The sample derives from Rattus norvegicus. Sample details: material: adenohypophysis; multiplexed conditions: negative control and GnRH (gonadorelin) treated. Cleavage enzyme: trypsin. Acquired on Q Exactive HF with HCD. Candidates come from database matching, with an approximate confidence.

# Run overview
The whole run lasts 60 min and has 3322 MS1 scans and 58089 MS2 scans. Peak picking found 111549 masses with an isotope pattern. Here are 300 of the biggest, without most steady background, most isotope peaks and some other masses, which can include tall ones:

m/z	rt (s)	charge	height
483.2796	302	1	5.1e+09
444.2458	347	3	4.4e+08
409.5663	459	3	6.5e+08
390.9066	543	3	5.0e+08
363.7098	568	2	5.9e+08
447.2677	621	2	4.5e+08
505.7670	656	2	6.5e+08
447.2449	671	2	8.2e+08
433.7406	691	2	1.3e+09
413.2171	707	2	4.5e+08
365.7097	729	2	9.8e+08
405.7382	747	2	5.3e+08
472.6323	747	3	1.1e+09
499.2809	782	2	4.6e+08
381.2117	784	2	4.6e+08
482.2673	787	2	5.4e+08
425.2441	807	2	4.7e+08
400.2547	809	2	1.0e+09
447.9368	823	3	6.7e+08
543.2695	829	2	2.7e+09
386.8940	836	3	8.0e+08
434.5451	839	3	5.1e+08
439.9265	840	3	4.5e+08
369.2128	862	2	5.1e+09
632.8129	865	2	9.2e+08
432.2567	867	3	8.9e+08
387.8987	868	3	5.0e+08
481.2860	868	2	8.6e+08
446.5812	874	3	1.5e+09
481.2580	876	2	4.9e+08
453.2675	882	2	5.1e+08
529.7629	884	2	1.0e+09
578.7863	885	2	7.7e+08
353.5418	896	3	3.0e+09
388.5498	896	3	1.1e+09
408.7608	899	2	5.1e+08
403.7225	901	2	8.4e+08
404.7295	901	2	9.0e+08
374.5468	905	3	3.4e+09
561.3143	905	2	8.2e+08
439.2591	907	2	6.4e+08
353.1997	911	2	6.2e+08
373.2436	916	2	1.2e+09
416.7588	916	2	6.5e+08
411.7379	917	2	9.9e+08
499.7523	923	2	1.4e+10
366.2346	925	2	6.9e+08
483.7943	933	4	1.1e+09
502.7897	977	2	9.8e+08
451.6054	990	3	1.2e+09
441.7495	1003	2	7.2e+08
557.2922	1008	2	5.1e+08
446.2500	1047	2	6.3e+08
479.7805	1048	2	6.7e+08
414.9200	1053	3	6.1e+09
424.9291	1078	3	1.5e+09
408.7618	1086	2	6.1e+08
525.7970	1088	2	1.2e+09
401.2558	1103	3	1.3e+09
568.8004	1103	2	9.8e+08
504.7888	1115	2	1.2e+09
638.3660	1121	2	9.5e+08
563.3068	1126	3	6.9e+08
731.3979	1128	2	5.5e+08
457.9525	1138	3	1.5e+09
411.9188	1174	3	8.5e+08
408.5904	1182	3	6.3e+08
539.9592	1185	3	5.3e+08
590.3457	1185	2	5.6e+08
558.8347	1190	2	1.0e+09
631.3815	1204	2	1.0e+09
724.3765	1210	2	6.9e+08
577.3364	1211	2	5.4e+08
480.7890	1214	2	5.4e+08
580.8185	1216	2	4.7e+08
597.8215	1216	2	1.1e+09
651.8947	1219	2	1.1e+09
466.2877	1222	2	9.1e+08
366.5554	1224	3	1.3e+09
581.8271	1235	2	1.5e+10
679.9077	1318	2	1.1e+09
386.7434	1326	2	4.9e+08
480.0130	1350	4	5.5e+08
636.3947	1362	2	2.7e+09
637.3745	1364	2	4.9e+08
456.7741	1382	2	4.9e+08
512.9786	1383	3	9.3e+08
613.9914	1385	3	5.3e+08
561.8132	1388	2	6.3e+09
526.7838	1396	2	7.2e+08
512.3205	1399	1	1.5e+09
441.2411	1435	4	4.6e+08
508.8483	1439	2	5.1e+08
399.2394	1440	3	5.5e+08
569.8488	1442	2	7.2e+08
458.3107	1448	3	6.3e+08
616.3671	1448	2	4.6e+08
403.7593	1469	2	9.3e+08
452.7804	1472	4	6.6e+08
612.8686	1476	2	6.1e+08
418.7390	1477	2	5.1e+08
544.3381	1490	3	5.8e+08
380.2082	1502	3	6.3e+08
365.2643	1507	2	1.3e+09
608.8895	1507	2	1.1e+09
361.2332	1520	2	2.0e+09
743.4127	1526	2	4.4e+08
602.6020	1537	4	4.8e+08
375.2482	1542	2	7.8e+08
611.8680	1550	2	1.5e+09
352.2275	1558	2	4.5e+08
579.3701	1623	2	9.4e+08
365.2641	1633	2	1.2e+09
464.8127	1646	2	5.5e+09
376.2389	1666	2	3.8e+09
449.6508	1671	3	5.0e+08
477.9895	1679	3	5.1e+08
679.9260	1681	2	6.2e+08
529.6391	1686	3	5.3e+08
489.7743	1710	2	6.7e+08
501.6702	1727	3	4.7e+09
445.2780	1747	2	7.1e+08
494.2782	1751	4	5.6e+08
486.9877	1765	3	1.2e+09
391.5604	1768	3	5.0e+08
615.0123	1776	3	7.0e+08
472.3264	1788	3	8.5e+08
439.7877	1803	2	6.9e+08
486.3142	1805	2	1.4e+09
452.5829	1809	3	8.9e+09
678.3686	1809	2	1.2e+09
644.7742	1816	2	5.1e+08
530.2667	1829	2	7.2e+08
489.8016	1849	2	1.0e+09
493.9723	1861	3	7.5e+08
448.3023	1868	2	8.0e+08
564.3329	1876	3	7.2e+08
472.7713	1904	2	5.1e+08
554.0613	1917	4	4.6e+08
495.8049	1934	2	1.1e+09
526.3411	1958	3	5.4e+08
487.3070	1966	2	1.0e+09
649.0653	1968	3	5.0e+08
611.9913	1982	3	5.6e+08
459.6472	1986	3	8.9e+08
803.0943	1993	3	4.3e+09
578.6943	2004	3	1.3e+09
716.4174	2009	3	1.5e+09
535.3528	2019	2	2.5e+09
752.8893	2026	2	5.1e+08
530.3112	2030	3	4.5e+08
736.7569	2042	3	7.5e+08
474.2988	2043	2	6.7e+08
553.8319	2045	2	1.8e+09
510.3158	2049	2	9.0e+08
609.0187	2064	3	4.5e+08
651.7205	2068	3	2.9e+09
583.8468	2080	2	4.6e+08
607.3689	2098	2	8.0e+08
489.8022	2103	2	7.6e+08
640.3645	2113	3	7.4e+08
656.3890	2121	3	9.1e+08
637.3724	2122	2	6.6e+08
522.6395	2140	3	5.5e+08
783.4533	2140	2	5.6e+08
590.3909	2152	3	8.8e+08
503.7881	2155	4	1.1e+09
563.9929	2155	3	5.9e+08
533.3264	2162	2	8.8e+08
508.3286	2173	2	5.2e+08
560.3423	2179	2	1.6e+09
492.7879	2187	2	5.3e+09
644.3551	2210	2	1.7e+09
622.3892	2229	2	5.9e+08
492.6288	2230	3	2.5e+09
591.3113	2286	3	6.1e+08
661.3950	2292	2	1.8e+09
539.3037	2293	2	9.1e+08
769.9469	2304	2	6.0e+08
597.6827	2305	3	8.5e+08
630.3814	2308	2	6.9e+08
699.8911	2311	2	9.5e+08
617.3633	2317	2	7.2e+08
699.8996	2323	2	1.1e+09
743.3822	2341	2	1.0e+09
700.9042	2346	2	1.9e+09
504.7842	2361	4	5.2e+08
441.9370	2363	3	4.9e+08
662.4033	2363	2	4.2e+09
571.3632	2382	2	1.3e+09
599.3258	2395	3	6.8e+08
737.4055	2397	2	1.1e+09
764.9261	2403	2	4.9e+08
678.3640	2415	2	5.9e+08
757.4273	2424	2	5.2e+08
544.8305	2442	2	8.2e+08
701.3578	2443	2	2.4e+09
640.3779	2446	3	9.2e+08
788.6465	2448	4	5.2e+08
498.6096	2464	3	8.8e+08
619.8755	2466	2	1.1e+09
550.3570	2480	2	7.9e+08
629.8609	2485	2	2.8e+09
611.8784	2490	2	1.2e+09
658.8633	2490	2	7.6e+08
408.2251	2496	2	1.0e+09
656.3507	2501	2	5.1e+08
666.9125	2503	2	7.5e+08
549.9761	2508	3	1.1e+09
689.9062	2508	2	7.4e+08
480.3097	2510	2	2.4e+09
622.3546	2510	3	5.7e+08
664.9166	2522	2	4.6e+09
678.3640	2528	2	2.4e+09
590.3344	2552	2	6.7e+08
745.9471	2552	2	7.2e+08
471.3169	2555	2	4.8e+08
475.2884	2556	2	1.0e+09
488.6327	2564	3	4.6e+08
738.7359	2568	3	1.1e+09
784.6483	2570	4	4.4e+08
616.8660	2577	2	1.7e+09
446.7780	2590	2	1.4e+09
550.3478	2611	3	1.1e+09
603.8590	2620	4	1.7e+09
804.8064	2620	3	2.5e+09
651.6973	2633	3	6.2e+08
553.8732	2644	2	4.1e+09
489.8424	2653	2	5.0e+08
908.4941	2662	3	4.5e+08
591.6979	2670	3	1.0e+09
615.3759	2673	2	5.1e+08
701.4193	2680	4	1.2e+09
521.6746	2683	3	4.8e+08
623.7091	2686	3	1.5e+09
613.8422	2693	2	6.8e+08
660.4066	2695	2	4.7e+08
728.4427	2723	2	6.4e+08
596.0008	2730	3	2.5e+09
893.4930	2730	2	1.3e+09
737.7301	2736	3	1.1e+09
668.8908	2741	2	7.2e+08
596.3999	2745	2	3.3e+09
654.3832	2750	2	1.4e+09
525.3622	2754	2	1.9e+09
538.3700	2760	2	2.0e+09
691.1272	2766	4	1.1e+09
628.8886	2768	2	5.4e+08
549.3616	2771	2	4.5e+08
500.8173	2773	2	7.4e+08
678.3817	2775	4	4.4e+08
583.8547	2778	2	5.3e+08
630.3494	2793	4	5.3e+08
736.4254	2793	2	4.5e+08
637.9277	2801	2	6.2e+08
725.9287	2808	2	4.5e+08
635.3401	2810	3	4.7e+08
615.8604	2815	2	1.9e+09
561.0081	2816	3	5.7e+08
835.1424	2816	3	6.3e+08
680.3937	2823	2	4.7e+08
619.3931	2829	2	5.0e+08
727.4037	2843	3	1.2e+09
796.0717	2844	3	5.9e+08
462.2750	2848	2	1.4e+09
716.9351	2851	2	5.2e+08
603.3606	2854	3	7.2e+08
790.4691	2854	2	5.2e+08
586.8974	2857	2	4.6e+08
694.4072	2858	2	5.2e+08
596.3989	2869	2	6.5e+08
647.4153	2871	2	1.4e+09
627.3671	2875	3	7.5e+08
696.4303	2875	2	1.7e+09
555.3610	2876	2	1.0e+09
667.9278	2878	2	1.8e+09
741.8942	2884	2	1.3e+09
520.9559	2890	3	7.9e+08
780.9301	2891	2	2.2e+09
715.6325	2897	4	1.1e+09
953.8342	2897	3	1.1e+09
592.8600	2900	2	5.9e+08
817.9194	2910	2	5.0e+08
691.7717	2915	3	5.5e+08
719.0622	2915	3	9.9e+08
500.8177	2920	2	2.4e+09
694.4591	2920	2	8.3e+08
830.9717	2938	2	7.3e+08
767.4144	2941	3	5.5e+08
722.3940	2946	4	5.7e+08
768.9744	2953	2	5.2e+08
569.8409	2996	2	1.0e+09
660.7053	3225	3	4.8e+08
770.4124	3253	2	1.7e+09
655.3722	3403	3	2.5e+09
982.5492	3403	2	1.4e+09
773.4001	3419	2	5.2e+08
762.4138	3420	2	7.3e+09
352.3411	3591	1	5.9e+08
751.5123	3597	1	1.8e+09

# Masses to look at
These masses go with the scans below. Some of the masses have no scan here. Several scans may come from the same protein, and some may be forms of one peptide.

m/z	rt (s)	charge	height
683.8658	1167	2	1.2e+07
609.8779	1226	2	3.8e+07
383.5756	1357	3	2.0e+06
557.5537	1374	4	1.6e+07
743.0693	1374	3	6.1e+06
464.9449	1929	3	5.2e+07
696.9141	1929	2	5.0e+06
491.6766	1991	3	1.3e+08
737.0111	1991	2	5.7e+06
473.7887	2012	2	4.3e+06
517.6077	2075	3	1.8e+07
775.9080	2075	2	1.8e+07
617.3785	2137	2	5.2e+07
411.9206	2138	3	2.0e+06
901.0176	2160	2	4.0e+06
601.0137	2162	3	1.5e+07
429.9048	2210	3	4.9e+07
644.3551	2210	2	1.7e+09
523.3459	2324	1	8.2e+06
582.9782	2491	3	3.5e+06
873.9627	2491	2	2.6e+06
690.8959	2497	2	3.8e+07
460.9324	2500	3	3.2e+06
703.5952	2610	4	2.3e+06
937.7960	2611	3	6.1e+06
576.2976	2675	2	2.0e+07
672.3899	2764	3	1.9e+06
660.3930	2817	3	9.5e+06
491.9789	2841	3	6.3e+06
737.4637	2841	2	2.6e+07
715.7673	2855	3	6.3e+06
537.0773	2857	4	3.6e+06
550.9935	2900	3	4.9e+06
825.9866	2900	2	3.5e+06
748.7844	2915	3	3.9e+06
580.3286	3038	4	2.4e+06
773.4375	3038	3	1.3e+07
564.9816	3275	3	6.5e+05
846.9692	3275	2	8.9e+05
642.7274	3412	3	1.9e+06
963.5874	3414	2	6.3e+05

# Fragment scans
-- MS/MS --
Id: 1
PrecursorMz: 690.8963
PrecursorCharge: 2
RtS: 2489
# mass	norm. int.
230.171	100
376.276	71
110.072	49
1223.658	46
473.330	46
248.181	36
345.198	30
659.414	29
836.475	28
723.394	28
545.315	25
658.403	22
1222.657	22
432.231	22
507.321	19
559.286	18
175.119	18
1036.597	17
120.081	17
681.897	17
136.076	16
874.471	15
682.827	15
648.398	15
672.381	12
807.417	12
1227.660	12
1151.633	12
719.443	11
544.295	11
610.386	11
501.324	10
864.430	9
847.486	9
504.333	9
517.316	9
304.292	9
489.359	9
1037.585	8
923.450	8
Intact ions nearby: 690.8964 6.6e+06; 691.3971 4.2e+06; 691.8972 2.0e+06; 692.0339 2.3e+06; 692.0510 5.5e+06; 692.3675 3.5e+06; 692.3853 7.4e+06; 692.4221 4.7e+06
Suggested sequence: [+229.1629]-DSILSEMK[+229.1629]
Estimated probability: 0.99
Close rivals: none in contention
From: a variant or close relative of Structural maintenance of chromosomes protein 3 (Smc3, P97690)
Peak identities:
- whole tag, 230.171
- y1, 376.276
- b1, 345.198
- y5, 836.475
- y4, 723.394
- b3, 545.315
- b4, 658.403
- b2, 432.231
- y2, 507.321
- y7, 1036.597
- parent-H2O^2, 681.897
- b6, 874.471
- a3, 517.316

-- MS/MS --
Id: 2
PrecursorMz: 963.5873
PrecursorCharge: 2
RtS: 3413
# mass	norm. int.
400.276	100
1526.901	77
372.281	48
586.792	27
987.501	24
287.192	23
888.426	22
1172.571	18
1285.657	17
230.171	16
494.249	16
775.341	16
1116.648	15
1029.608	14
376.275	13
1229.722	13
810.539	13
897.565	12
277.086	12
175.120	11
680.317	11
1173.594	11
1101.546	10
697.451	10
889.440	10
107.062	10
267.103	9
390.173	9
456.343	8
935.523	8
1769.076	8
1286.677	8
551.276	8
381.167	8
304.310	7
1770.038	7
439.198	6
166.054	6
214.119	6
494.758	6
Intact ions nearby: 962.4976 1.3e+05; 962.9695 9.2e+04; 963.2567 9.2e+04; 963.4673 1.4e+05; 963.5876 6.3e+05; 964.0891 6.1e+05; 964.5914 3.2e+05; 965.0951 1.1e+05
Suggested sequence: [+229.1629]-GIPTVLSPELLFALAR
Estimated probability: 0.90
Close rivals: none in contention
From: Fucose mutarotase (RGD1311186_predicted, A6HXF9)
Peak identities:
- b2, 400.276
- y14, 1526.901
- a2, 372.281
- b1, 287.192
- whole tag, 230.171
- y10, 1116.648
- y9, 1029.608
- y11, 1229.722
- b6, 810.539
- b7, 897.565
- y1, 175.120
- b5, 697.451

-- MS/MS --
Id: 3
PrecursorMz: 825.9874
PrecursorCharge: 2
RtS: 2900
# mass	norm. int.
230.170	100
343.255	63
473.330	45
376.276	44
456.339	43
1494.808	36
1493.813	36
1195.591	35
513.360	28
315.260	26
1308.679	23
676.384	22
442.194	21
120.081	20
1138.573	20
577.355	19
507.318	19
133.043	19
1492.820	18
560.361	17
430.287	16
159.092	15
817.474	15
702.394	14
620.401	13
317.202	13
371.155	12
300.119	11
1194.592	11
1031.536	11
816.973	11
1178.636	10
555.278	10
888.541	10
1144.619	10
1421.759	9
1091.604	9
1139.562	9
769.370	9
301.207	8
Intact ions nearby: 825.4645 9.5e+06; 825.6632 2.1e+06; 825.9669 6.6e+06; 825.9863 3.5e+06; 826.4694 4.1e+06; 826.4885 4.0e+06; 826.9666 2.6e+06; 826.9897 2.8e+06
Suggested sequence: [+229.1629]-SIFWTNLSPK[+229.1629]
Estimated probability: 0.99
Close rivals: none in contention
From: Superoxide dismutase [Mn], mitochondrial (Sod2, P07895)
Peak identities:
- whole tag, 230.170
- y2, 473.330
- y1, 376.276
- Imm-F, 120.081
- b3, 577.355
- y3, 560.361
- b2, 430.287
- Imm-W, 159.092
- parent-NH3^2, 817.474
- b1, 317.202
- parent-H2O^2, 816.973
- b8, 1178.636
- y6, 888.541
- b7, 1091.604

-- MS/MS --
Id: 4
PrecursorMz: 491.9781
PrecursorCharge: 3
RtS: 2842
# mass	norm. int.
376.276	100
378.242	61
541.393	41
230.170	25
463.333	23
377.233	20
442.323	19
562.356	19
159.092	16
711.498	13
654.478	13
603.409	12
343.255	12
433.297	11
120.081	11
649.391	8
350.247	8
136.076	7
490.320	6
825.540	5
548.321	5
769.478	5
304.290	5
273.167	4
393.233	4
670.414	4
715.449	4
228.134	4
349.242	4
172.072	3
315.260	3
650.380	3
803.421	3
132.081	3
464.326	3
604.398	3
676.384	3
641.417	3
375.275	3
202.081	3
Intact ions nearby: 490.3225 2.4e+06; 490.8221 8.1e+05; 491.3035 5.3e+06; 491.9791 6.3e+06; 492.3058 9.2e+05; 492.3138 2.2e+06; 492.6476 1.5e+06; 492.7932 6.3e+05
Suggested sequence: [+229.1629]-IVVLGNSWK[+229.1629]
Estimated probability: 0.99
Close rivals: none in contention
From: SEC14-like protein 3 (Sec14l3, Q9Z1J8)
Peak identities:
- y1, 376.276
- b3, 541.393
- whole tag, 230.170
- b2, 442.323
- y2, 562.356
- Imm-W, 159.092
- b5, 711.498
- b4, 654.478
- b1, 343.255
- y3, 649.391
- b6, 825.540
- y2-NH3^2, 273.167
- int(GN), 172.072
- a1, 315.260
- y5-NH3, 803.421
- int(NS), 202.081

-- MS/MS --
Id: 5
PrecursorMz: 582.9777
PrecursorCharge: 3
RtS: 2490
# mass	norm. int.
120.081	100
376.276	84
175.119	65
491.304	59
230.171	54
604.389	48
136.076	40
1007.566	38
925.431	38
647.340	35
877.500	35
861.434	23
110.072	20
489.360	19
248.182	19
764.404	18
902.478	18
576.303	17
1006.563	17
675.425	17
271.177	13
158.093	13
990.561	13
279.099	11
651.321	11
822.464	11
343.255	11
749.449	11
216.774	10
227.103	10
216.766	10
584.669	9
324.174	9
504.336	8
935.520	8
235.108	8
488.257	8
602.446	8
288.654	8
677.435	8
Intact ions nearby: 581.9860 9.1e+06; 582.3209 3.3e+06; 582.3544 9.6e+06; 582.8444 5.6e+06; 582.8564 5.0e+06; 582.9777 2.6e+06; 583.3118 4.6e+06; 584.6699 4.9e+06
Suggested sequence: [+229.1629]-M[+15.9949]AQAYDFALDK[+229.1629]
Estimated probability: 0.99
Close rivals: none in contention
From: Cleavage stimulation factor subunit 3 (Cstf3, F1M4W7)
Peak identities:
- Imm-F, 120.081
- y1, 376.276
- y2, 491.304
- whole tag, 230.171
- y3, 604.389
- Imm-Y, 136.076
- b6, 925.431
- b4, 647.340
- b6-CH4SO, 861.434
- b3, 576.303
- y4, 675.425
- int(YD), 279.099
- int(AY), 235.108

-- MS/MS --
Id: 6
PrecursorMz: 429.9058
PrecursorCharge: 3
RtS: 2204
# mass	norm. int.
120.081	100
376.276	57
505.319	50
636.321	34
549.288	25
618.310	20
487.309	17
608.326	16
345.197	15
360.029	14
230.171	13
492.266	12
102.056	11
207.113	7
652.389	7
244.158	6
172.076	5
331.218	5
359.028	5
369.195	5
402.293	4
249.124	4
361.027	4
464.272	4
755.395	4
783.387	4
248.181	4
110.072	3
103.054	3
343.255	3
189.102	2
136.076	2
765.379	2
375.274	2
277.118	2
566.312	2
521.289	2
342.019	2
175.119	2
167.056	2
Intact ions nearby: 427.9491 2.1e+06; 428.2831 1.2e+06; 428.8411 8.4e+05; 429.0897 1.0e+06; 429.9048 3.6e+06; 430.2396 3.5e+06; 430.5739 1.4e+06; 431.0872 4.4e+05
Suggested sequence: [+229.1629]-DFGSFEK[+229.1629]
Estimated probability: 0.99
Close rivals: none in contention
From: Superoxide dismutase [Mn], mitochondrial (Sod2, P07895)
Peak identities:
- Imm-F, 120.081
- y1, 376.276
- y2, 505.319
- b4, 636.321
- b3, 549.288
- b4-H2O, 618.310
- y2-H2O, 487.309
- a4, 608.326
- b1, 345.197
- whole tag, 230.171
- b2, 492.266
- Imm-E, 102.056
- y3, 652.389
- y2-H2O^2, 244.158
- int(FE-CO), 249.124
- a2, 464.272
- a5, 755.395
- b5, 783.387
- b5-H2O, 765.379
- int(FE), 277.118
- a3, 521.289

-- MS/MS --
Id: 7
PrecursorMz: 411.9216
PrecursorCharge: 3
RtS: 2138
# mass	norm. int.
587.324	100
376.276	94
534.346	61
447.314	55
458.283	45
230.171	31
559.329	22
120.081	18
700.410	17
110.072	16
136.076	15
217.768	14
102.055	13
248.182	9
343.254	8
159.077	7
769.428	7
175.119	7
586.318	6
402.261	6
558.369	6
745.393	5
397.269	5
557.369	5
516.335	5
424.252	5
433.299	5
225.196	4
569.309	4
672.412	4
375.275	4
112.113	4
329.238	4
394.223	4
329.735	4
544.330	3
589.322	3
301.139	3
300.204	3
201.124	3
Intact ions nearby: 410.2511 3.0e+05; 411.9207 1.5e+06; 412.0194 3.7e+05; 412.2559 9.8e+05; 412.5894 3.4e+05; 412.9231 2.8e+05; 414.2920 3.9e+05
Suggested sequence: [+229.1629]-LDELSAK[+229.1629]
Estimated probability: 0.99
Close rivals: none in contention
From: Structural maintenance of chromosomes protein 3 (Smc3, P97690) (or a close relative)
Peak identities:
- b3, 587.324
- y1, 376.276
- y3, 534.346
- y2, 447.314
- b2, 458.283
- whole tag, 230.171
- a3, 559.329
- b4, 700.410
- Imm-E, 102.055
- b1, 343.254
- int(SA), 159.077
- b5-H2O, 769.428
- y3-H2O, 516.335
- b3-H2O, 569.309
- a4, 672.412
- int(LS), 201.124

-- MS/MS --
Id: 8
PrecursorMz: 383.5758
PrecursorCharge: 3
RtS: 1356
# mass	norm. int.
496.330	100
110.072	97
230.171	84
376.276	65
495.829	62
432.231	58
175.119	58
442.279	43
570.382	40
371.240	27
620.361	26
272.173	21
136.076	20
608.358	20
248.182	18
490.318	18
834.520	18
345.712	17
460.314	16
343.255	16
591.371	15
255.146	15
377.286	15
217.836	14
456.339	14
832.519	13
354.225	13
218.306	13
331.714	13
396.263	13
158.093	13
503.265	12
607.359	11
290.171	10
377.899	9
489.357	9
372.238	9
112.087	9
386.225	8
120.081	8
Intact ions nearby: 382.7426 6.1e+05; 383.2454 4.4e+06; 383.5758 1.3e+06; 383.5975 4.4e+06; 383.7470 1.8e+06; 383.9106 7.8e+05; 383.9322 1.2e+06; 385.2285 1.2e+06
Suggested sequence: [+229.1629]-LLNHAVPR
Estimated probability: 0.99
Close rivals: none in contention
From: Nucleic acid dioxygenase ALKBH1 (Alkbh1, D3Z8W2)
Peak identities:
- Imm-H, 110.072
- whole tag, 230.171
- y1, 175.119
- y4, 442.279
- b3, 570.382
- y3, 371.240
- y2, 272.173
- b4-NH3^2, 345.712
- b1, 343.255
- y2-NH3, 255.146
- b2, 456.339
- b4^2, 354.225
- y1-NH3, 158.093
- y5^2, 290.171
- parent-NH3^3, 377.899
- Imm-R-NH3, 112.087

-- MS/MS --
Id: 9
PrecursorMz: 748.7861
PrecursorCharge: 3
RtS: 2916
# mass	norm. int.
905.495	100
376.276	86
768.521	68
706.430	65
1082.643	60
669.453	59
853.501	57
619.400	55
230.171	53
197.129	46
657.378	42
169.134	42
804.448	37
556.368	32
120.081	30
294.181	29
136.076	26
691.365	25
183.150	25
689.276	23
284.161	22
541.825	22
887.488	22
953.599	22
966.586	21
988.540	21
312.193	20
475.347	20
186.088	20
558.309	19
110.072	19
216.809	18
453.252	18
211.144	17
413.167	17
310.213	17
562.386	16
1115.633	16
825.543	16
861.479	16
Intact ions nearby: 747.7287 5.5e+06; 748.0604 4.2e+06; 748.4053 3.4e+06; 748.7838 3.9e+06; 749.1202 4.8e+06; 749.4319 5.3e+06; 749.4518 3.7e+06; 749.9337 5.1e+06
Suggested sequence: [+229.1629]-QVVLVGQEPVLFSGSVK[+229.1629]
Estimated probability: 0.99
Close rivals: none in contention
From: Antigen peptide transporter 2 (TAP2C, Q63521)
Peak identities:
- y1, 376.276
- b5, 768.521
- y5, 706.430
- b8, 1082.643
- b4, 669.453
- y6, 853.501
- y4, 619.400
- whole tag, 230.171
- int(PV), 197.129
- int(PV-CO), 169.134
- b3, 556.368
- Imm-F, 120.081
- b7, 953.599
- y7, 966.586
- y2, 475.347
- int(GQ), 186.088
- int(PVL), 310.213
- b6, 825.543

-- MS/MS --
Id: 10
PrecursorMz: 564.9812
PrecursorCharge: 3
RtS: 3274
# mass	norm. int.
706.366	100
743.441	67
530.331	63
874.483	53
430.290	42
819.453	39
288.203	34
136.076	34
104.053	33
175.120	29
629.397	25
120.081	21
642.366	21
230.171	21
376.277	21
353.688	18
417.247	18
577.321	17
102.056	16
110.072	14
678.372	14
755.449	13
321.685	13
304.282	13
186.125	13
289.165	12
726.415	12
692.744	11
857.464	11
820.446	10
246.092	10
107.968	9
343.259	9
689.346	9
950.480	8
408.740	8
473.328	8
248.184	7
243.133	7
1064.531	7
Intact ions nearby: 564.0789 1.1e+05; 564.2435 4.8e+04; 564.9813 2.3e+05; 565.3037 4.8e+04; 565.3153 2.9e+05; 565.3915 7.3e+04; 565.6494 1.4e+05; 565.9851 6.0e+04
Suggested sequence: [+229.1629]-SIM[+15.9949]ELMNVLELR
Estimated probability: 0.99
Close rivals: none in contention
From: Structural maintenance of chromosomes protein 3 (Smc3, P97690)
Peak identities:
- b4, 706.366
- y6, 743.441
- y4, 530.331
- y7, 874.483
- b2, 430.290
- b5, 819.453
- y2, 288.203
- Imm-M, 104.053
- y1, 175.120
- y5, 629.397
- b4-CH4SO, 642.366
- whole tag, 230.171
- y3, 417.247
- b3, 577.321
- Imm-E, 102.056
- a4, 678.372
- b5-CH4SO, 755.449
- y6-NH3, 726.415
- y7-NH3, 857.464
- int(MN), 246.092
- b6, 950.480
- int(EL), 243.133
- b7, 1064.531

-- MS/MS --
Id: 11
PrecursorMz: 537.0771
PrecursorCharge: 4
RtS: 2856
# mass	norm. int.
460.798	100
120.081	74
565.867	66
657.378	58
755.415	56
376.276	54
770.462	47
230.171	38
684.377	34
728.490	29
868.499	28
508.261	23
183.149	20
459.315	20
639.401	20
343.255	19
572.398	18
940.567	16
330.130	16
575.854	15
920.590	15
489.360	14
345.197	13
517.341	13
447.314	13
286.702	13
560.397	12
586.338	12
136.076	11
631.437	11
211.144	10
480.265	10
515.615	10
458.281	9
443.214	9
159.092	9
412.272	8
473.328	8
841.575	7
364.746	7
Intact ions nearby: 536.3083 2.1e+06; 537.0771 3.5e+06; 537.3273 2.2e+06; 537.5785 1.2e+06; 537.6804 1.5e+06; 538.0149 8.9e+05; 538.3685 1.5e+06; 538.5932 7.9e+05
Suggested sequence: [+229.1629]-LPEDAIFPLPPPRPK[+229.1629]
Estimated probability: 0.99
Close rivals: none in contention
From: Golgi associated, gamma adaptin ear containing, ARF binding protein 1 (Gga1, A0A8I6GLY6)
Peak identities:
- y6^2, 460.798
- Imm-F, 120.081
- y8^2, 565.867
- b5, 755.415
- y1, 376.276
- whole tag, 230.171
- b4, 684.377
- b6, 868.499
- int(PL-CO), 183.149
- y9^2, 639.401
- b1, 343.255
- y6, 920.590
- y7^2, 517.341
- int(PL), 211.144
- y5^2, 412.272
- y2, 473.328

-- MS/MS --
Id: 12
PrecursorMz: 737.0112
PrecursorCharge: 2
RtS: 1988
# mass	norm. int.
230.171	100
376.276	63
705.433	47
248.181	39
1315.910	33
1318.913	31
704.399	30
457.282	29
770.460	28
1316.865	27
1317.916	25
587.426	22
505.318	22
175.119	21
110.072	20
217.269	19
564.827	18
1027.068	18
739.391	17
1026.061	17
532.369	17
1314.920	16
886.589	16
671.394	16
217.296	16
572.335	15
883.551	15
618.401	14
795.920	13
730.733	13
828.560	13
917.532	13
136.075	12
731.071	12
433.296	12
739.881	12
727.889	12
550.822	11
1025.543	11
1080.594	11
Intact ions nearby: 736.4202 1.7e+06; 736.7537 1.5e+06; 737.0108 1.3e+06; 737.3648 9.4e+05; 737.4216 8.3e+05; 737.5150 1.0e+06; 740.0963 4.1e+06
Suggested sequence: [+229.1629]-K[+229.1629]LQIGVK[+229.1629]
Estimated probability: 0.90
Close rivals: none in contention
From: peptidylprolyl isomerase (Fkbp2, D3ZZR9)
Peak identities:
- whole tag, 230.171
- y1, 376.276
- b1, 587.426
- y3, 532.369
- y6, 886.589
- b3, 828.560

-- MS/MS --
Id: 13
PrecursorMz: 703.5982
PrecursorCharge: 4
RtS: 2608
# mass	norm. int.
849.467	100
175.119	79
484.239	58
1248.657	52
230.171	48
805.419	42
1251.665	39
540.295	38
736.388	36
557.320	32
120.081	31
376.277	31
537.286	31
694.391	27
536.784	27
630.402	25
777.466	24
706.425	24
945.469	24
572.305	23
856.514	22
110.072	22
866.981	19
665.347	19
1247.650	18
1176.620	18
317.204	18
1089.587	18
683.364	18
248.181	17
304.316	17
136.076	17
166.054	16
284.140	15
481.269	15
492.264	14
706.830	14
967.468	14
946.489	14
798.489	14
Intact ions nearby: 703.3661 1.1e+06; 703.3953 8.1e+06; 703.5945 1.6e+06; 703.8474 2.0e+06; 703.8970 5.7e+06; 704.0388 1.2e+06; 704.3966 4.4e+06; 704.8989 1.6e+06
Suggested sequence: [+229.1629]-YNAHMVPEDGSLTC[+57.0215]TEAGVYVLR
Estimated probability: 0.60
Close rivals: other (prob. 0.40)
From: SEC14-like protein 3 (Sec14l3, Q9Z1J8), if the peptide is right
Peak identities:
- y1, 175.119
- whole tag, 230.171
- y7, 777.466
- y6, 706.425
- b6, 945.469
- Imm-H, 110.072
- Imm-Y, 136.076
- b11-H2O^2, 706.830
Probably mixed in: [+229.1629]-SGYQALPWVR (2+, m/z 703.39): b3 537.286, y4 557.320, b4 665.347, b5 736.388, b6 849.467, y9 1089.587

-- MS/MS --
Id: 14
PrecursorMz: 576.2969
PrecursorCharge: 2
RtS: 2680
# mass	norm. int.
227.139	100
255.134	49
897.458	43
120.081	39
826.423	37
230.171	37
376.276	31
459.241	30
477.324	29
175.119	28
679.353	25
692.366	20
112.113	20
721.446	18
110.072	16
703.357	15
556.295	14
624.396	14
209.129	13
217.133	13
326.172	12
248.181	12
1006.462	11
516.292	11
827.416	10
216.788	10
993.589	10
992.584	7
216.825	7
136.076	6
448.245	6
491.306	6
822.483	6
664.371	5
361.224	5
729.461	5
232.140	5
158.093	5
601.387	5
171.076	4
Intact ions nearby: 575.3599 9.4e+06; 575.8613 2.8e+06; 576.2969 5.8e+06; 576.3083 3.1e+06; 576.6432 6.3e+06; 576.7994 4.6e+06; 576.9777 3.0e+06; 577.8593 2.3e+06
Suggested sequence: no reliable match
A peptide near this m/z would explain some peaks: [+229.1629]-NDPFTSDPFTK[+229.1629] (3+, m/z 576.31): y1 376.276, b2 459.241, y2 477.324, b3 556.295, y3 624.396, b4 703.357, y4 721.446, b7 1006.462

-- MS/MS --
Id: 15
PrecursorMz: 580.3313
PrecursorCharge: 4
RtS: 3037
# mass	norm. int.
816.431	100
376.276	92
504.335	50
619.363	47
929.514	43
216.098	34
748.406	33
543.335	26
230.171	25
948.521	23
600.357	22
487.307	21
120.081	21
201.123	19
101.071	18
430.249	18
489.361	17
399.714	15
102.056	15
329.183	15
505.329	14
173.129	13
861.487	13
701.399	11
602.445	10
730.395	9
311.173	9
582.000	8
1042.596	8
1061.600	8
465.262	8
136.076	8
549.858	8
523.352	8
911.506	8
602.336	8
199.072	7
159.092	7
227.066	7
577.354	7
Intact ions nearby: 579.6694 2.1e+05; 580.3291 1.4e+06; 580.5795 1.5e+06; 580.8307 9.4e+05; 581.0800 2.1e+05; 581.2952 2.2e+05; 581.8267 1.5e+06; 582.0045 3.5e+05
Suggested sequence: [+229.1629]-AELGTDLLSQLSLEDQK[+229.1629]
Estimated probability: 0.99
Close rivals: none in contention
From: a variant or close relative of Structural maintenance of chromosomes protein 3 (Smc3, P97690)
Peak identities:
- b6, 816.431
- y1, 376.276
- y2, 504.335
- y3, 619.363
- b7, 929.514
- int(SQ), 216.098
- y4, 748.406
- b3, 543.335
- whole tag, 230.171
- y6, 948.521
- b4, 600.357
- y2-NH3, 487.307
- int(LS), 201.123
- Imm-Q, 101.071
- b2, 430.249
- Imm-E, 102.056
- int(LSQ), 329.183
- int(LS-CO), 173.129
- y5, 861.487
- b5, 701.399
- y4-H2O, 730.395
- int(LSQ-H2O), 311.173
- b8, 1042.596
- y7, 1061.600
- b7-H2O, 911.506
- y3-NH3, 602.336

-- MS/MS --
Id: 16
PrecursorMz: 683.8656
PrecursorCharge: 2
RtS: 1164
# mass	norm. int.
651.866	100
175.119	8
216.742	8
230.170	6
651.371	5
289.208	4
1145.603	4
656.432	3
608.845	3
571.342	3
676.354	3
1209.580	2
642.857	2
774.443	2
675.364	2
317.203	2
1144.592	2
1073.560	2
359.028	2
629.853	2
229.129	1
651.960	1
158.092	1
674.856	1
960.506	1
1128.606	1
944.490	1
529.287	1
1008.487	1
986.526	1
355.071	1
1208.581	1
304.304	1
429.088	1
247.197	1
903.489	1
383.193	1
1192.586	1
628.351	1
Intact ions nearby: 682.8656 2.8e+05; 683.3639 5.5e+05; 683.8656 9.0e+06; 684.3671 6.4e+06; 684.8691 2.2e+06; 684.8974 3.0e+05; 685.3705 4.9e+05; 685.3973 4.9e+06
Suggested sequence: [+229.1629]-SM[+15.9949]EVSTQLAR
Estimated probability: 0.90
Close rivals: none in contention
From: Structural maintenance of chromosomes protein 3 (Smc3, P97690)
Peak identities:
- parent-CH4SO^2, 651.866
- y1, 175.119
- whole tag, 230.170
- a1, 289.208
- y7, 774.443
- parent-H2O^2 iso1, 675.364
- b1, 317.203
- y2-NH3, 229.129
- y1-NH3, 158.092
- parent-H2O^2, 674.856
- b9-CH4SO, 1128.606
- b7-CH4SO, 944.490
- b7, 1008.487
- y9-CH4SO, 986.526
- y8, 903.489
- b4-CH4SO, 628.351

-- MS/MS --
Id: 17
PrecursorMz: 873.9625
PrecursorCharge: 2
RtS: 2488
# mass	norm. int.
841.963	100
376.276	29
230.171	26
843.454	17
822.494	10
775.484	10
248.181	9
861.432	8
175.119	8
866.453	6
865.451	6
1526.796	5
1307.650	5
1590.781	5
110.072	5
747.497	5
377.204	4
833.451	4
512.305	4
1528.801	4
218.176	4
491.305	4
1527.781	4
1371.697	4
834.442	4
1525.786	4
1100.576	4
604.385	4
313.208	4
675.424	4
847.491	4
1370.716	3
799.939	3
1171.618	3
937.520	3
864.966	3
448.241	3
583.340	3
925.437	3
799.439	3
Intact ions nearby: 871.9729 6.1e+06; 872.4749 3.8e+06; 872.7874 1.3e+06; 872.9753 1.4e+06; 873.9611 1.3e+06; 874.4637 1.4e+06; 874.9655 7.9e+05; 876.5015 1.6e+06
The same neutral mass as scan 5, in a different charge state and at about the same time. Shared peaks include scan 5's b6, y1, y2, y3 and y4.
Suggested sequence: [+229.1629]-M[+15.9949]AQAYDFALDK[+229.1629]
Estimated probability: 0.99
Close rivals: none in contention
From: Cleavage stimulation factor subunit 3 (Cstf3, F1M4W7)
Peak identities:
- parent-CH4SO^2, 841.963
- y1, 376.276
- whole tag, 230.171
- y5, 822.494
- b6-CH4SO, 861.432
- parent-NH3^2, 865.451
- b10-CH4SO, 1307.650
- b1, 377.204
- b3-CH4SO, 512.305
- y2, 491.305
- y7, 1100.576
- y3, 604.385
- y4, 675.424
- y10, 1370.716
- y8, 1171.618
- y6, 937.520
- parent-H2O^2, 864.966
- b2, 448.241
- b4-CH4SO, 583.340
- b6, 925.437

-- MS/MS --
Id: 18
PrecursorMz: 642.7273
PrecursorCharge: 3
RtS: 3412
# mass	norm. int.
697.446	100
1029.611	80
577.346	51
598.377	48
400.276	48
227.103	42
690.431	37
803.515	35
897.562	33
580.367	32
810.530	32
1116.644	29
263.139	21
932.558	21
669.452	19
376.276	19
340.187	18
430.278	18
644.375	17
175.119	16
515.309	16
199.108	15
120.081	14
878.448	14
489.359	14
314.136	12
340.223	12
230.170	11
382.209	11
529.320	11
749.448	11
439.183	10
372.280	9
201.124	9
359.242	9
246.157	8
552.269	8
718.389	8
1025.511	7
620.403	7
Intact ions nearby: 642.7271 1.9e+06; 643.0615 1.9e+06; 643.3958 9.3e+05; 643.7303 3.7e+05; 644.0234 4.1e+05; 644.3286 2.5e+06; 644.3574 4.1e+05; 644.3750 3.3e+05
The same neutral mass as scan 2, in a different charge state and at about the same time. The peaks in common include scan 2's b2, b5, b6, b7, y1, y9 and y10.
Suggested sequence: [+229.1629]-GIPTVLSPELLFALAR
Estimated probability: 0.99
Close rivals: none in contention
From: Fucose mutarotase (RGD1311186_predicted, A6HXF9)
Peak identities:
- b5, 697.446
- y9, 1029.611
- y5, 577.346
- b4, 598.377
- b2, 400.276
- int(PE), 227.103
- y6, 690.431
- y7, 803.515
- b7, 897.562
- b4-H2O, 580.367
- b6, 810.530
- y10, 1116.644
- y8, 932.558
- a5, 669.452
- int(PEL), 340.187
- y4, 430.278
- y1, 175.119
- y9^2, 515.309
- int(PT), 199.108
- Imm-F, 120.081
- int(SPE), 314.136
- whole tag, 230.170
- a2, 372.280
- int(TV), 201.124
- y3, 359.242
- y2, 246.157

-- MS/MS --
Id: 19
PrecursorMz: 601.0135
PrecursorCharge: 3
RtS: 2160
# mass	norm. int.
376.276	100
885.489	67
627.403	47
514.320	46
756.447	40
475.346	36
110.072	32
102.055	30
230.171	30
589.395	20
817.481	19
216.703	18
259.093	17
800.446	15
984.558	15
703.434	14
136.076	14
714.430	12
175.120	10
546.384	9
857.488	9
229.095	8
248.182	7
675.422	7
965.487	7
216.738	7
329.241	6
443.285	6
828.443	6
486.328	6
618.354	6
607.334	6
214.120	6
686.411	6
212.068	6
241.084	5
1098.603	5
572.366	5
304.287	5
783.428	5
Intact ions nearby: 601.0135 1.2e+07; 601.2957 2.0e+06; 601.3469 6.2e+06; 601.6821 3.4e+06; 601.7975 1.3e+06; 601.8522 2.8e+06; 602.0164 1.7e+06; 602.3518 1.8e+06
Suggested sequence: [+229.1629]-VNAIEEVNNNVK[+229.1629]
Estimated probability: 0.99
Close rivals: none in contention
From: Golgi associated, gamma adaptin ear containing, ARF binding protein 1 (Gga1, A0A8I6GLY6)
Peak identities:
- y1, 376.276
- b6, 885.489
- b4, 627.403
- b3, 514.320
- b5, 756.447
- y2, 475.346
- Imm-E, 102.055
- whole tag, 230.171
- y3, 589.395
- y5, 817.481
- int(EE), 259.093
- y5-NH3, 800.446
- b7, 984.558
- y4, 703.434
- int(NN), 229.095
- b1, 329.241
- b2, 443.285
- a3, 486.328
- int(VN), 214.120
- y4-NH3, 686.411
- int(EE-H2O), 241.084
- b8, 1098.603
- y3-NH3, 572.366

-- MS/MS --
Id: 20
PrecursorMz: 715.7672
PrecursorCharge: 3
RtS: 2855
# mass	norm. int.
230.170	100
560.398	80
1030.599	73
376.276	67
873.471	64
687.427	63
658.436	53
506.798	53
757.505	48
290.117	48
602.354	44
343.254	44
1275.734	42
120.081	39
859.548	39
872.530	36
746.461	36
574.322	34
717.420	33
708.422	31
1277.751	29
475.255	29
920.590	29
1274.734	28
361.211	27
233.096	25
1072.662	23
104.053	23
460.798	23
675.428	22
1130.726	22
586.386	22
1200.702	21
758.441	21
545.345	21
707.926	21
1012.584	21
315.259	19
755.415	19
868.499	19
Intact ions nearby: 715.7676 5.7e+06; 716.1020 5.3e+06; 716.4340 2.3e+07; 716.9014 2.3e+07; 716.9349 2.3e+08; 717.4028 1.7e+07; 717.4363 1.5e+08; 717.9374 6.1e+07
The same neutral mass as scan 11, at another charge and at about the same time. Shared peaks include that scan's b1, b5, b6, y1, y6 and y6^2.
Suggested sequence: [+229.1629]-LPEDAIFPLPPPRPK[+229.1629]
Estimated probability: 0.90
Close rivals: none in contention
From: Golgi associated, gamma adaptin ear containing, ARF binding protein 1 (Gga1, A0A8I6GLY6)
Peak identities:
- whole tag, 230.170
- y1, 376.276
- y10-NH3^2, 687.427
- b1, 343.254
- Imm-F, 120.081
- y6, 920.590
- y6^2, 460.798
- y8, 1130.726
- a1, 315.259
- b5, 755.415
- b6, 868.499

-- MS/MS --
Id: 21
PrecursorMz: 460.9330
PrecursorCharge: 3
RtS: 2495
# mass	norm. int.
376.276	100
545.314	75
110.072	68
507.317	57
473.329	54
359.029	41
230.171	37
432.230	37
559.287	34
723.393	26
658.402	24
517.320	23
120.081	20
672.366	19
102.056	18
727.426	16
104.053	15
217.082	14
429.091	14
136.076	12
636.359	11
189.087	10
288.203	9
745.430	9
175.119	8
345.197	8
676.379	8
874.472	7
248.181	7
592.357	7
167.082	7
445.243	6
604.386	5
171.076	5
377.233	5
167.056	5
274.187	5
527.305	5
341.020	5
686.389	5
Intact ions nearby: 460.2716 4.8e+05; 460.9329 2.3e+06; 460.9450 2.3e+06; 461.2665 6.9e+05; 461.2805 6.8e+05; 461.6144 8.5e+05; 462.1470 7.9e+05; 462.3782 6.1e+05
The same neutral mass as scan 1, at another charge and at about the same time. The peaks in common include scan 1's b1, b2, b3, b4, b6, y1, y2 and y4.
Suggested sequence: [+229.1629]-DSILSEMK[+229.1629]
Estimated probability: 0.99
Close rivals: none in contention
From: a variant or close relative of Structural maintenance of chromosomes protein 3 (Smc3, P97690)
Peak identities:
- y1, 376.276
- b3, 545.314
- y2, 507.317
- whole tag, 230.171
- b2, 432.230
- y4, 723.393
- b4, 658.402
- a3, 517.320
- Imm-E, 102.056
- b5-H2O, 727.426
- Imm-M, 104.053
- int(SE), 217.082
- y3, 636.359
- int(SE-CO), 189.087
- b5, 745.430
- b1, 345.197
- b6, 874.472
- b3-H2O, 527.305

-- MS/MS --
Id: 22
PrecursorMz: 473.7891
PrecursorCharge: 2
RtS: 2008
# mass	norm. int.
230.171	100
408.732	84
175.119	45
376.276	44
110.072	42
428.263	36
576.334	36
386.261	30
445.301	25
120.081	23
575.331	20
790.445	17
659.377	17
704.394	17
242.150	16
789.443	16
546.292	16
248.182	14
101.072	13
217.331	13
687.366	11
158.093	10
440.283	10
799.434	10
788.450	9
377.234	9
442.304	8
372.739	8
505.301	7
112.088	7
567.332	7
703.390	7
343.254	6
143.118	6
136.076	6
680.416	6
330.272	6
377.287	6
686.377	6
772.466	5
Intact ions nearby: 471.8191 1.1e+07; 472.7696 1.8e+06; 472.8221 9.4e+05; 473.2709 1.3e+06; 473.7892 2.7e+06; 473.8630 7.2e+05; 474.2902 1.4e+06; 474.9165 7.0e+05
Suggested sequence: no reliable match

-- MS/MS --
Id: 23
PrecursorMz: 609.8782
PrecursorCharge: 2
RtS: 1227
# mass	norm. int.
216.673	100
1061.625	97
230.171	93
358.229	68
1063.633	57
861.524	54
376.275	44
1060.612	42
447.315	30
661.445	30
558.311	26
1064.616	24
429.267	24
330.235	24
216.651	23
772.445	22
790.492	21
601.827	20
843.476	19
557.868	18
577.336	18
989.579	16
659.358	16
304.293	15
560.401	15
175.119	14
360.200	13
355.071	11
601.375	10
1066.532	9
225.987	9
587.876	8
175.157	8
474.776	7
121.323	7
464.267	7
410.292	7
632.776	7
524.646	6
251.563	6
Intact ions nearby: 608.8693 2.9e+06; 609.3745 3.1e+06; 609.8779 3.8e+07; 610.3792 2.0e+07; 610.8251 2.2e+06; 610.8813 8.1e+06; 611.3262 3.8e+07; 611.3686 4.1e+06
Suggested sequence: [+229.1629]-QAETLAK[+229.1629]
Estimated probability: 0.99
Close rivals: none in contention
From: SEC14-like protein 3 (Sec14l3, Q9Z1J8)
Peak identities:
- whole tag, 230.171
- b1, 358.229
- y6, 861.524
- y1, 376.275
- y2, 447.315
- y4, 661.445
- b3, 558.311
- b2, 429.267
- a1, 330.235
- b5, 772.445
- y5, 790.492
- b6, 843.476
- b4, 659.358
- y3, 560.401

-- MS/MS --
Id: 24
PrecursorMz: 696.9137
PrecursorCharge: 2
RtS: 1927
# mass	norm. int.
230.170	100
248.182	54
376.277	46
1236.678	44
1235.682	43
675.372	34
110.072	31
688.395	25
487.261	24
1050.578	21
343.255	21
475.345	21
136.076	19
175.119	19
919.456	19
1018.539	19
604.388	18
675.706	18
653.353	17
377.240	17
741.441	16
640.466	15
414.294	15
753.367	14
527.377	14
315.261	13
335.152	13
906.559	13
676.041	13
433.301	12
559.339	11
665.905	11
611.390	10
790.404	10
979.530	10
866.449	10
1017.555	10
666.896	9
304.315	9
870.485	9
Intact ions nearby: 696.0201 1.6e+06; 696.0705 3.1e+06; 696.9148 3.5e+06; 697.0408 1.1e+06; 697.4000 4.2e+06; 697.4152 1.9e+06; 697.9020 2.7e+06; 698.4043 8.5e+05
Suggested sequence: [+229.1629]-LALLHEGTGPR
Estimated probability: 0.99
Close rivals: none in contention
From: Structural maintenance of chromosomes protein 3 (Smc3, P97690)
Peak identities:
- whole tag, 230.170
- Imm-H, 110.072
- parent-NH3^2, 688.395
- y5, 487.261
- y10, 1050.578
- b1, 343.255
- y1, 175.119
- b4, 640.466
- b2, 414.294
- y7, 753.367
- b3, 527.377
- a1, 315.261
- b6, 906.559
- y9, 979.530
- y8, 866.449
Probably mixed in: [+229.1629]-FFEHEVK[+229.1629] (2+, m/z 697.40): y1 376.277, y2 475.345, y3 604.388, b3 653.353, y5 870.485, b5 919.456, y6 1017.555

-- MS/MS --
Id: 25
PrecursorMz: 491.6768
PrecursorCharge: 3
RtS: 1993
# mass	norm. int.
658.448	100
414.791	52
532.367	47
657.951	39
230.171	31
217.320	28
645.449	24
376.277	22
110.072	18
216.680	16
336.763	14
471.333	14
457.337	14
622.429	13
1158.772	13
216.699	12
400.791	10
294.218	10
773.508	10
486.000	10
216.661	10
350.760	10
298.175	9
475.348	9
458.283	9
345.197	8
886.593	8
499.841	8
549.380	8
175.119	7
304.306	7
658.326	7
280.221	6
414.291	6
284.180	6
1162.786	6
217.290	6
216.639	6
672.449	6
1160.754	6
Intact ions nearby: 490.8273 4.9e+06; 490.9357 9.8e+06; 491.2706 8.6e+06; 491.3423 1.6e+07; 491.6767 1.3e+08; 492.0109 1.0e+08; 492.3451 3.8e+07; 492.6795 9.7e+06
The same neutral mass as scan 12, in a different charge state and at about the same time. Recurring here: scan 12's y1, y3 and y6.
Suggested sequence: [+229.1629]-K[+229.1629]LQIGVK[+229.1629]
Estimated probability: 0.99
Close rivals: none in contention
From: peptidylprolyl isomerase (Fkbp2, D3ZZR9)
Peak identities:
- b3^2, 414.791
- y3, 532.367
- whole tag, 230.171
- y4, 645.449
- y1, 376.277
- b4^2, 471.333
- y2-H2O, 457.337
- b1^2, 294.218
- y5, 773.508
- parent-NH3^3, 486.000
- b2^2, 350.760
- y2, 475.348
- y6, 886.593
- b5^2, 499.841
- b6^2, 549.380

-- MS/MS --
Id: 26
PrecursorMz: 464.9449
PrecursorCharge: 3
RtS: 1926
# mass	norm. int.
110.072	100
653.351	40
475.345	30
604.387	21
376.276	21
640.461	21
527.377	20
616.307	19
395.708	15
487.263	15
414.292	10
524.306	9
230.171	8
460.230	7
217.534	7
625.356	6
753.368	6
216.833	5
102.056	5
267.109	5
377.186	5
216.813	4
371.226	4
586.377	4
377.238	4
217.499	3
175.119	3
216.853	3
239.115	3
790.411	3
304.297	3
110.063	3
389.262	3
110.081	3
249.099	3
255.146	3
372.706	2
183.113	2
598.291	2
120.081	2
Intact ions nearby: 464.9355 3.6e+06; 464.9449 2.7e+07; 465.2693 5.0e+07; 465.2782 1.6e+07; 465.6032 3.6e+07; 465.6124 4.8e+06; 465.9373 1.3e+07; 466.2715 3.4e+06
Same neutral mass as scan 24, at another charge and at about the same time. The peaks in common include that scan's b2, b3, b4, y1, y5 and y7.
Suggested sequence: [+229.1629]-LALLHEGTGPR
Estimated probability: 0.99
Close rivals: none in contention
From: Structural maintenance of chromosomes protein 3 (Smc3, P97690)
Peak identities:
- Imm-H, 110.072
- b4, 640.461
- b3, 527.377
- y6, 616.307
- y5, 487.263
- b2, 414.292
- whole tag, 230.171
- y7, 753.368
- Imm-E, 102.056
- int(HE), 267.109
- y7^2, 377.186
- y1, 175.119
- int(HE-CO), 239.115
- b5^2, 389.262
- int(HE-H2O), 249.099
- y2-NH3, 255.146
- y6-H2O, 598.291

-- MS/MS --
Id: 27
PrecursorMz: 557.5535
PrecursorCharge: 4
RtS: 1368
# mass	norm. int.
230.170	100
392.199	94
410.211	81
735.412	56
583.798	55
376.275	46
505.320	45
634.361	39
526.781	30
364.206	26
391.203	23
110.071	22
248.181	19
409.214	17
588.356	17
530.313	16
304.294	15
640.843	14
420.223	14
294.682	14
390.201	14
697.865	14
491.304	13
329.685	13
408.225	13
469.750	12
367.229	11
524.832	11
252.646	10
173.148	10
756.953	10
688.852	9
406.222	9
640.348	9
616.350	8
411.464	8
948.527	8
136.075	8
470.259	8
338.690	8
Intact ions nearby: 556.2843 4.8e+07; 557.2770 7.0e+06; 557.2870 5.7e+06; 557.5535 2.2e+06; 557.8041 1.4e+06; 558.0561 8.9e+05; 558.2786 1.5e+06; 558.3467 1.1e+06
Suggested sequence: [+229.1629]-HHATYVNNLNVTEEK[+229.1629]
Estimated probability: 0.99
Close rivals: none in contention
From: Superoxide dismutase [Mn], mitochondrial (Sod2, P07895)
Peak identities:
- whole tag, 230.170
- y4, 735.412
- b8^2, 583.798
- y1, 376.275
- y2, 505.320
- y3, 634.361
- b7^2, 526.781
- Imm-H, 110.071
- b5^2, 420.223
- b4-H2O^2, 329.685
- b6^2, 469.750
- b1, 367.229
- b2^2, 252.646
- b10-NH3^2, 688.852
- b9^2, 640.348
- y3-H2O, 616.350
- y6, 948.527
- Imm-Y, 136.075
- b4^2, 338.690

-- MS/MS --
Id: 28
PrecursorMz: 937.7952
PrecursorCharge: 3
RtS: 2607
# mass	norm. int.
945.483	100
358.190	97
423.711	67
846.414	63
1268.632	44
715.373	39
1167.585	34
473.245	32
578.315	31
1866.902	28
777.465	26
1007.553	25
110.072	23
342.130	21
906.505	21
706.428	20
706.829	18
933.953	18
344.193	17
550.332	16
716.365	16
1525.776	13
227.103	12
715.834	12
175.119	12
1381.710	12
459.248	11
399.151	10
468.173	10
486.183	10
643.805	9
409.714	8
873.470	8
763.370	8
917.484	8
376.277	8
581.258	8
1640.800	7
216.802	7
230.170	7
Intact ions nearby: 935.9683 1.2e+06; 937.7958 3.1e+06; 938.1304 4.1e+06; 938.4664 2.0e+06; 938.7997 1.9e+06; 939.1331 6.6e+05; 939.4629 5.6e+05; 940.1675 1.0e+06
Suggested sequence: [+229.1629]-YNAHMVPEDGSLTC[+57.0215]TEAGVYVLR
Estimated probability: 0.99
Close rivals: none in contention
From: SEC14-like protein 3 (Sec14l3, Q9Z1J8)
Peak identities:
- b6, 945.483
- b4^2, 358.190
- b5^2, 423.711
- b5, 846.414
- y11, 1268.632
- b4, 715.373
- y10, 1167.585
- b6^2, 473.245
- b3, 578.315
- y17, 1866.902
- y7, 777.465
- y9, 1007.553
- Imm-H, 110.072
- int(PED), 342.130
- y8, 906.505
- y6, 706.428
- b11-H2O^2, 706.829
- y17^2, 933.953
- y4, 550.332
- y14, 1525.776
- int(PE), 227.103
- b11^2, 715.834
- y1, 175.119
- y12, 1381.710
- int(PEDG), 399.151
- int(PEDGS), 486.183
- b9^2, 643.805
- b12-H2O^2, 763.370
- a6, 917.484
- y15, 1640.800
- whole tag, 230.170

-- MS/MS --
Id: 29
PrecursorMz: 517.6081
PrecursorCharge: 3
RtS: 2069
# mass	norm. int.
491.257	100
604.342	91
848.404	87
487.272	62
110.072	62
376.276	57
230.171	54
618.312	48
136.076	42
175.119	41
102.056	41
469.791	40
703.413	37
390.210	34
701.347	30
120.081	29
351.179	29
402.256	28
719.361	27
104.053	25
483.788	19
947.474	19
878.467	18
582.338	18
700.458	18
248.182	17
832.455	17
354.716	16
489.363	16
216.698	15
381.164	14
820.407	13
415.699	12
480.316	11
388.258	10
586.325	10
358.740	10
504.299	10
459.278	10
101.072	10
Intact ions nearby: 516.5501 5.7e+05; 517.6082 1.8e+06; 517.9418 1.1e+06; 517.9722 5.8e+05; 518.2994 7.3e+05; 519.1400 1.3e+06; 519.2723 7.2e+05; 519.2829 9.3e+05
Suggested sequence: [+229.1629]-AGEMTEVLTSQR
Estimated probability: 0.99
Close rivals: none in contention
From: SEC14-like protein 3 (Sec14l3, Q9Z1J8)
Peak identities:
- y4, 491.257
- y5, 604.342
- b6, 848.404
- b3, 487.272
- whole tag, 230.171
- b4, 618.312
- y1, 175.119
- Imm-E, 102.056
- y6, 703.413
- y3, 390.210
- b5-H2O, 701.347
- b5, 719.361
- Imm-M, 104.053
- b7, 947.474
- y7, 832.455
- a6, 820.407
- a3, 459.278
- Imm-Q, 101.072

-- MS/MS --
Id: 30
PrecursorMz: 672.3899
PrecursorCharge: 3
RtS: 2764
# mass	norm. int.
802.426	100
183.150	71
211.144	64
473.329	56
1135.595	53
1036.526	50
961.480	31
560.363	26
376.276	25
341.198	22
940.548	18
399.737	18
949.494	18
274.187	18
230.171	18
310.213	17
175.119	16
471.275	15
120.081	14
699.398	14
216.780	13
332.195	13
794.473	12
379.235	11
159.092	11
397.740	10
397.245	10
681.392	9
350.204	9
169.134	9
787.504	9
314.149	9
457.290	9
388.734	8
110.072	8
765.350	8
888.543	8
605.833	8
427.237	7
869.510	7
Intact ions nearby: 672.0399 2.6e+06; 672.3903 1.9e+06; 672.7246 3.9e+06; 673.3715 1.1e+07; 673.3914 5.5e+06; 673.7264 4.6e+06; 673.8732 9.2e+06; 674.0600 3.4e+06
Compared with scan 3, the neutral mass is about 364.19 Da heavier. Recurring here: that scan's y1, y2, y3 and y6. Moved by the same mass: that scan's b1 to 681.392 (b4 here), b2 to 794.473 (b5 here).
Suggested sequence: [+229.1629]-INHSIFWTNLSPK[+229.1629]
Estimated probability: 0.99
Close rivals: none in contention
From: Superoxide dismutase [Mn], mitochondrial (Sod2, P07895)
Peak identities:
- y2, 473.329
- y3, 560.363
- y1, 376.276
- b4^2, 341.198
- whole tag, 230.171
- b6^2, 471.275
- Imm-F, 120.081
- b4-H2O^2, 332.195
- b5, 794.473
- Imm-W, 159.092
- b5^2, 397.740
- b4, 681.392
- b5-H2O^2, 388.734
- Imm-H, 110.072
- y6, 888.543
- b8-H2O^2, 605.833

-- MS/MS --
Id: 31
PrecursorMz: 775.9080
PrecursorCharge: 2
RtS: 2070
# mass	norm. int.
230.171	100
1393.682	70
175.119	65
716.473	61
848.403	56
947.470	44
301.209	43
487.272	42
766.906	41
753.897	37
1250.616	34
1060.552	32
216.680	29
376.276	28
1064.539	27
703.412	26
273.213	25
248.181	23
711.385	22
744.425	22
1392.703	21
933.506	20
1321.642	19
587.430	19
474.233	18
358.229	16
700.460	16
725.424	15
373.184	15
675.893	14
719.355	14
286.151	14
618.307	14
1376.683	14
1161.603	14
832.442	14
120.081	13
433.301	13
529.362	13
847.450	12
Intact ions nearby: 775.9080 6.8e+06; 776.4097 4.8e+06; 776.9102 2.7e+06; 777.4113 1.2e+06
The same neutral mass as scan 29, at another charge and at about the same time. Recurring here: scan 29's b3, b4, b5, b6, b7, y1, y6 and y7.
Suggested sequence: [+229.1629]-AGEMTEVLTSQR
Estimated probability: 0.99
Close rivals: none in contention
From: SEC14-like protein 3 (Sec14l3, Q9Z1J8)
Peak identities:
- whole tag, 230.171
- y1, 175.119
- b6, 848.403
- b7, 947.470
- b1, 301.209
- b3, 487.272
- parent-H2O^2, 766.906
- y11, 1250.616
- b8, 1060.552
- y9, 1064.539
- y6, 703.412
- a1, 273.213
- y8, 933.506
- y4-NH3, 474.233
- b2, 358.229
- y3-NH3, 373.184
- b5, 719.355
- y2-NH3, 286.151
- b4, 618.307
- b11, 1376.683
- b9, 1161.603
- y7, 832.442

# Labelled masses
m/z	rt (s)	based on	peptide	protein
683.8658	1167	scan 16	[+229.1629]-SM[+15.9949]EVSTQLAR	Smc3
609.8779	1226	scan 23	[+229.1629]-QAETLAK[+229.1629]	Sec14l3
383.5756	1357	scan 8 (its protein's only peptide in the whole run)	[+229.1629]-LLNHAVPR	Alkbh1 (rests on one peptide)
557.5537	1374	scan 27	[+229.1629]-HHATYVNNLNVTEEK[+229.1629]	Sod2
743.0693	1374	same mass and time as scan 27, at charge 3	[+229.1629]-HHATYVNNLNVTEEK[+229.1629]	Sod2
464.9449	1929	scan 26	[+229.1629]-LALLHEGTGPR	Smc3
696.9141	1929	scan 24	[+229.1629]-LALLHEGTGPR	Smc3
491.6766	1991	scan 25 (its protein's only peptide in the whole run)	[+229.1629]-K[+229.1629]LQIGVK[+229.1629]	Fkbp2 (rests on one peptide)
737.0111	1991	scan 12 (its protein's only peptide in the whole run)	[+229.1629]-K[+229.1629]LQIGVK[+229.1629]	Fkbp2 (rests on one peptide)
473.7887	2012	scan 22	unassigned	-
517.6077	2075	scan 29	[+229.1629]-AGEMTEVLTSQR	Sec14l3
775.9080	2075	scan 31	[+229.1629]-AGEMTEVLTSQR	Sec14l3
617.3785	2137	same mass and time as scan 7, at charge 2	[+229.1629]-LDELSAK[+229.1629]	Smc3 (or a close relative)
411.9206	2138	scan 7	[+229.1629]-LDELSAK[+229.1629]	Smc3 (or a close relative)
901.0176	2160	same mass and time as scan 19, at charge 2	[+229.1629]-VNAIEEVNNNVK[+229.1629]	Gga1
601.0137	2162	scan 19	[+229.1629]-VNAIEEVNNNVK[+229.1629]	Gga1
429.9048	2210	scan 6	[+229.1629]-DFGSFEK[+229.1629]	Sod2
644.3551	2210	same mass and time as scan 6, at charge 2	[+229.1629]-DFGSFEK[+229.1629]	Sod2
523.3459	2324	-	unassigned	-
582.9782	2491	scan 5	[+229.1629]-M[+15.9949]AQAYDFALDK[+229.1629]	Cstf3
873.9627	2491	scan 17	[+229.1629]-M[+15.9949]AQAYDFALDK[+229.1629]	Cstf3
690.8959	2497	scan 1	[+229.1629]-DSILSEMK[+229.1629]	a variant or close relative of Smc3
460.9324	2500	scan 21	[+229.1629]-DSILSEMK[+229.1629]	a variant or close relative of Smc3
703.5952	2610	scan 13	[+229.1629]-YNAHMVPEDGSLTC[+57.0215]TEAGVYVLR (uncertain)	Sec14l3, if the peptide is right
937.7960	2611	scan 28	[+229.1629]-YNAHMVPEDGSLTC[+57.0215]TEAGVYVLR	Sec14l3
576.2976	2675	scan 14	unassigned	-
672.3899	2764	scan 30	[+229.1629]-INHSIFWTNLSPK[+229.1629]	Sod2
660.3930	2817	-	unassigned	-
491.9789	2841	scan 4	[+229.1629]-IVVLGNSWK[+229.1629]	Sec14l3
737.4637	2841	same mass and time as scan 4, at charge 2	[+229.1629]-IVVLGNSWK[+229.1629]	Sec14l3
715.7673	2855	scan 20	[+229.1629]-LPEDAIFPLPPPRPK[+229.1629]	Gga1
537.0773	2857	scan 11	[+229.1629]-LPEDAIFPLPPPRPK[+229.1629]	Gga1
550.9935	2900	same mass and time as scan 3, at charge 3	[+229.1629]-SIFWTNLSPK[+229.1629]	Sod2
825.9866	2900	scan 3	[+229.1629]-SIFWTNLSPK[+229.1629]	Sod2
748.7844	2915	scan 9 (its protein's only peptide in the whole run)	[+229.1629]-QVVLVGQEPVLFSGSVK[+229.1629]	TAP2C (rests on one peptide)
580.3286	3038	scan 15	[+229.1629]-AELGTDLLSQLSLEDQK[+229.1629]	a variant or close relative of Smc3
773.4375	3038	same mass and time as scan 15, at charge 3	[+229.1629]-AELGTDLLSQLSLEDQK[+229.1629]	a variant or close relative of Smc3
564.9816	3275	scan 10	[+229.1629]-SIM[+15.9949]ELMNVLELR	Smc3
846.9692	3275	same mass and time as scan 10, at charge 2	[+229.1629]-SIM[+15.9949]ELMNVLELR	Smc3
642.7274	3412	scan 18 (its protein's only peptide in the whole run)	[+229.1629]-GIPTVLSPELLFALAR	Fucose mutarotase (A6HXF9) (rests on one peptide)
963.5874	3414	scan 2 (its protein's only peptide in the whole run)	[+229.1629]-GIPTVLSPELLFALAR	Fucose mutarotase (A6HXF9) (rests on one peptide)

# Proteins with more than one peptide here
- Scans 1, 7, 10, 15, 16, 21, 24 and 26: 6 peptides of Structural maintenance of chromosomes protein 3 (Smc3, P97690) or of its close relatives.
- Scans 3, 6, 27 and 30: 4 peptides of Superoxide dismutase [Mn], mitochondrial (Sod2, P07895). These scans cover residues 54-68, 96-108 and 124-130 of its 222 residues.
- Scans 4, 23, 28, 29 and 31: 4 peptides of SEC14-like protein 3 (Sec14l3, Q9Z1J8). These scans cover residues 12-18, 217-225 and 330-364 of its 400 residues. Scan 13 may belong here too.
- Scans 11, 19 and 20: 2 peptides of Golgi associated, gamma adaptin ear containing, ARF binding protein 1 (Gga1, A0A8I6GLY6). These scans cover residues 151-165 and 215-226 of its 635 residues.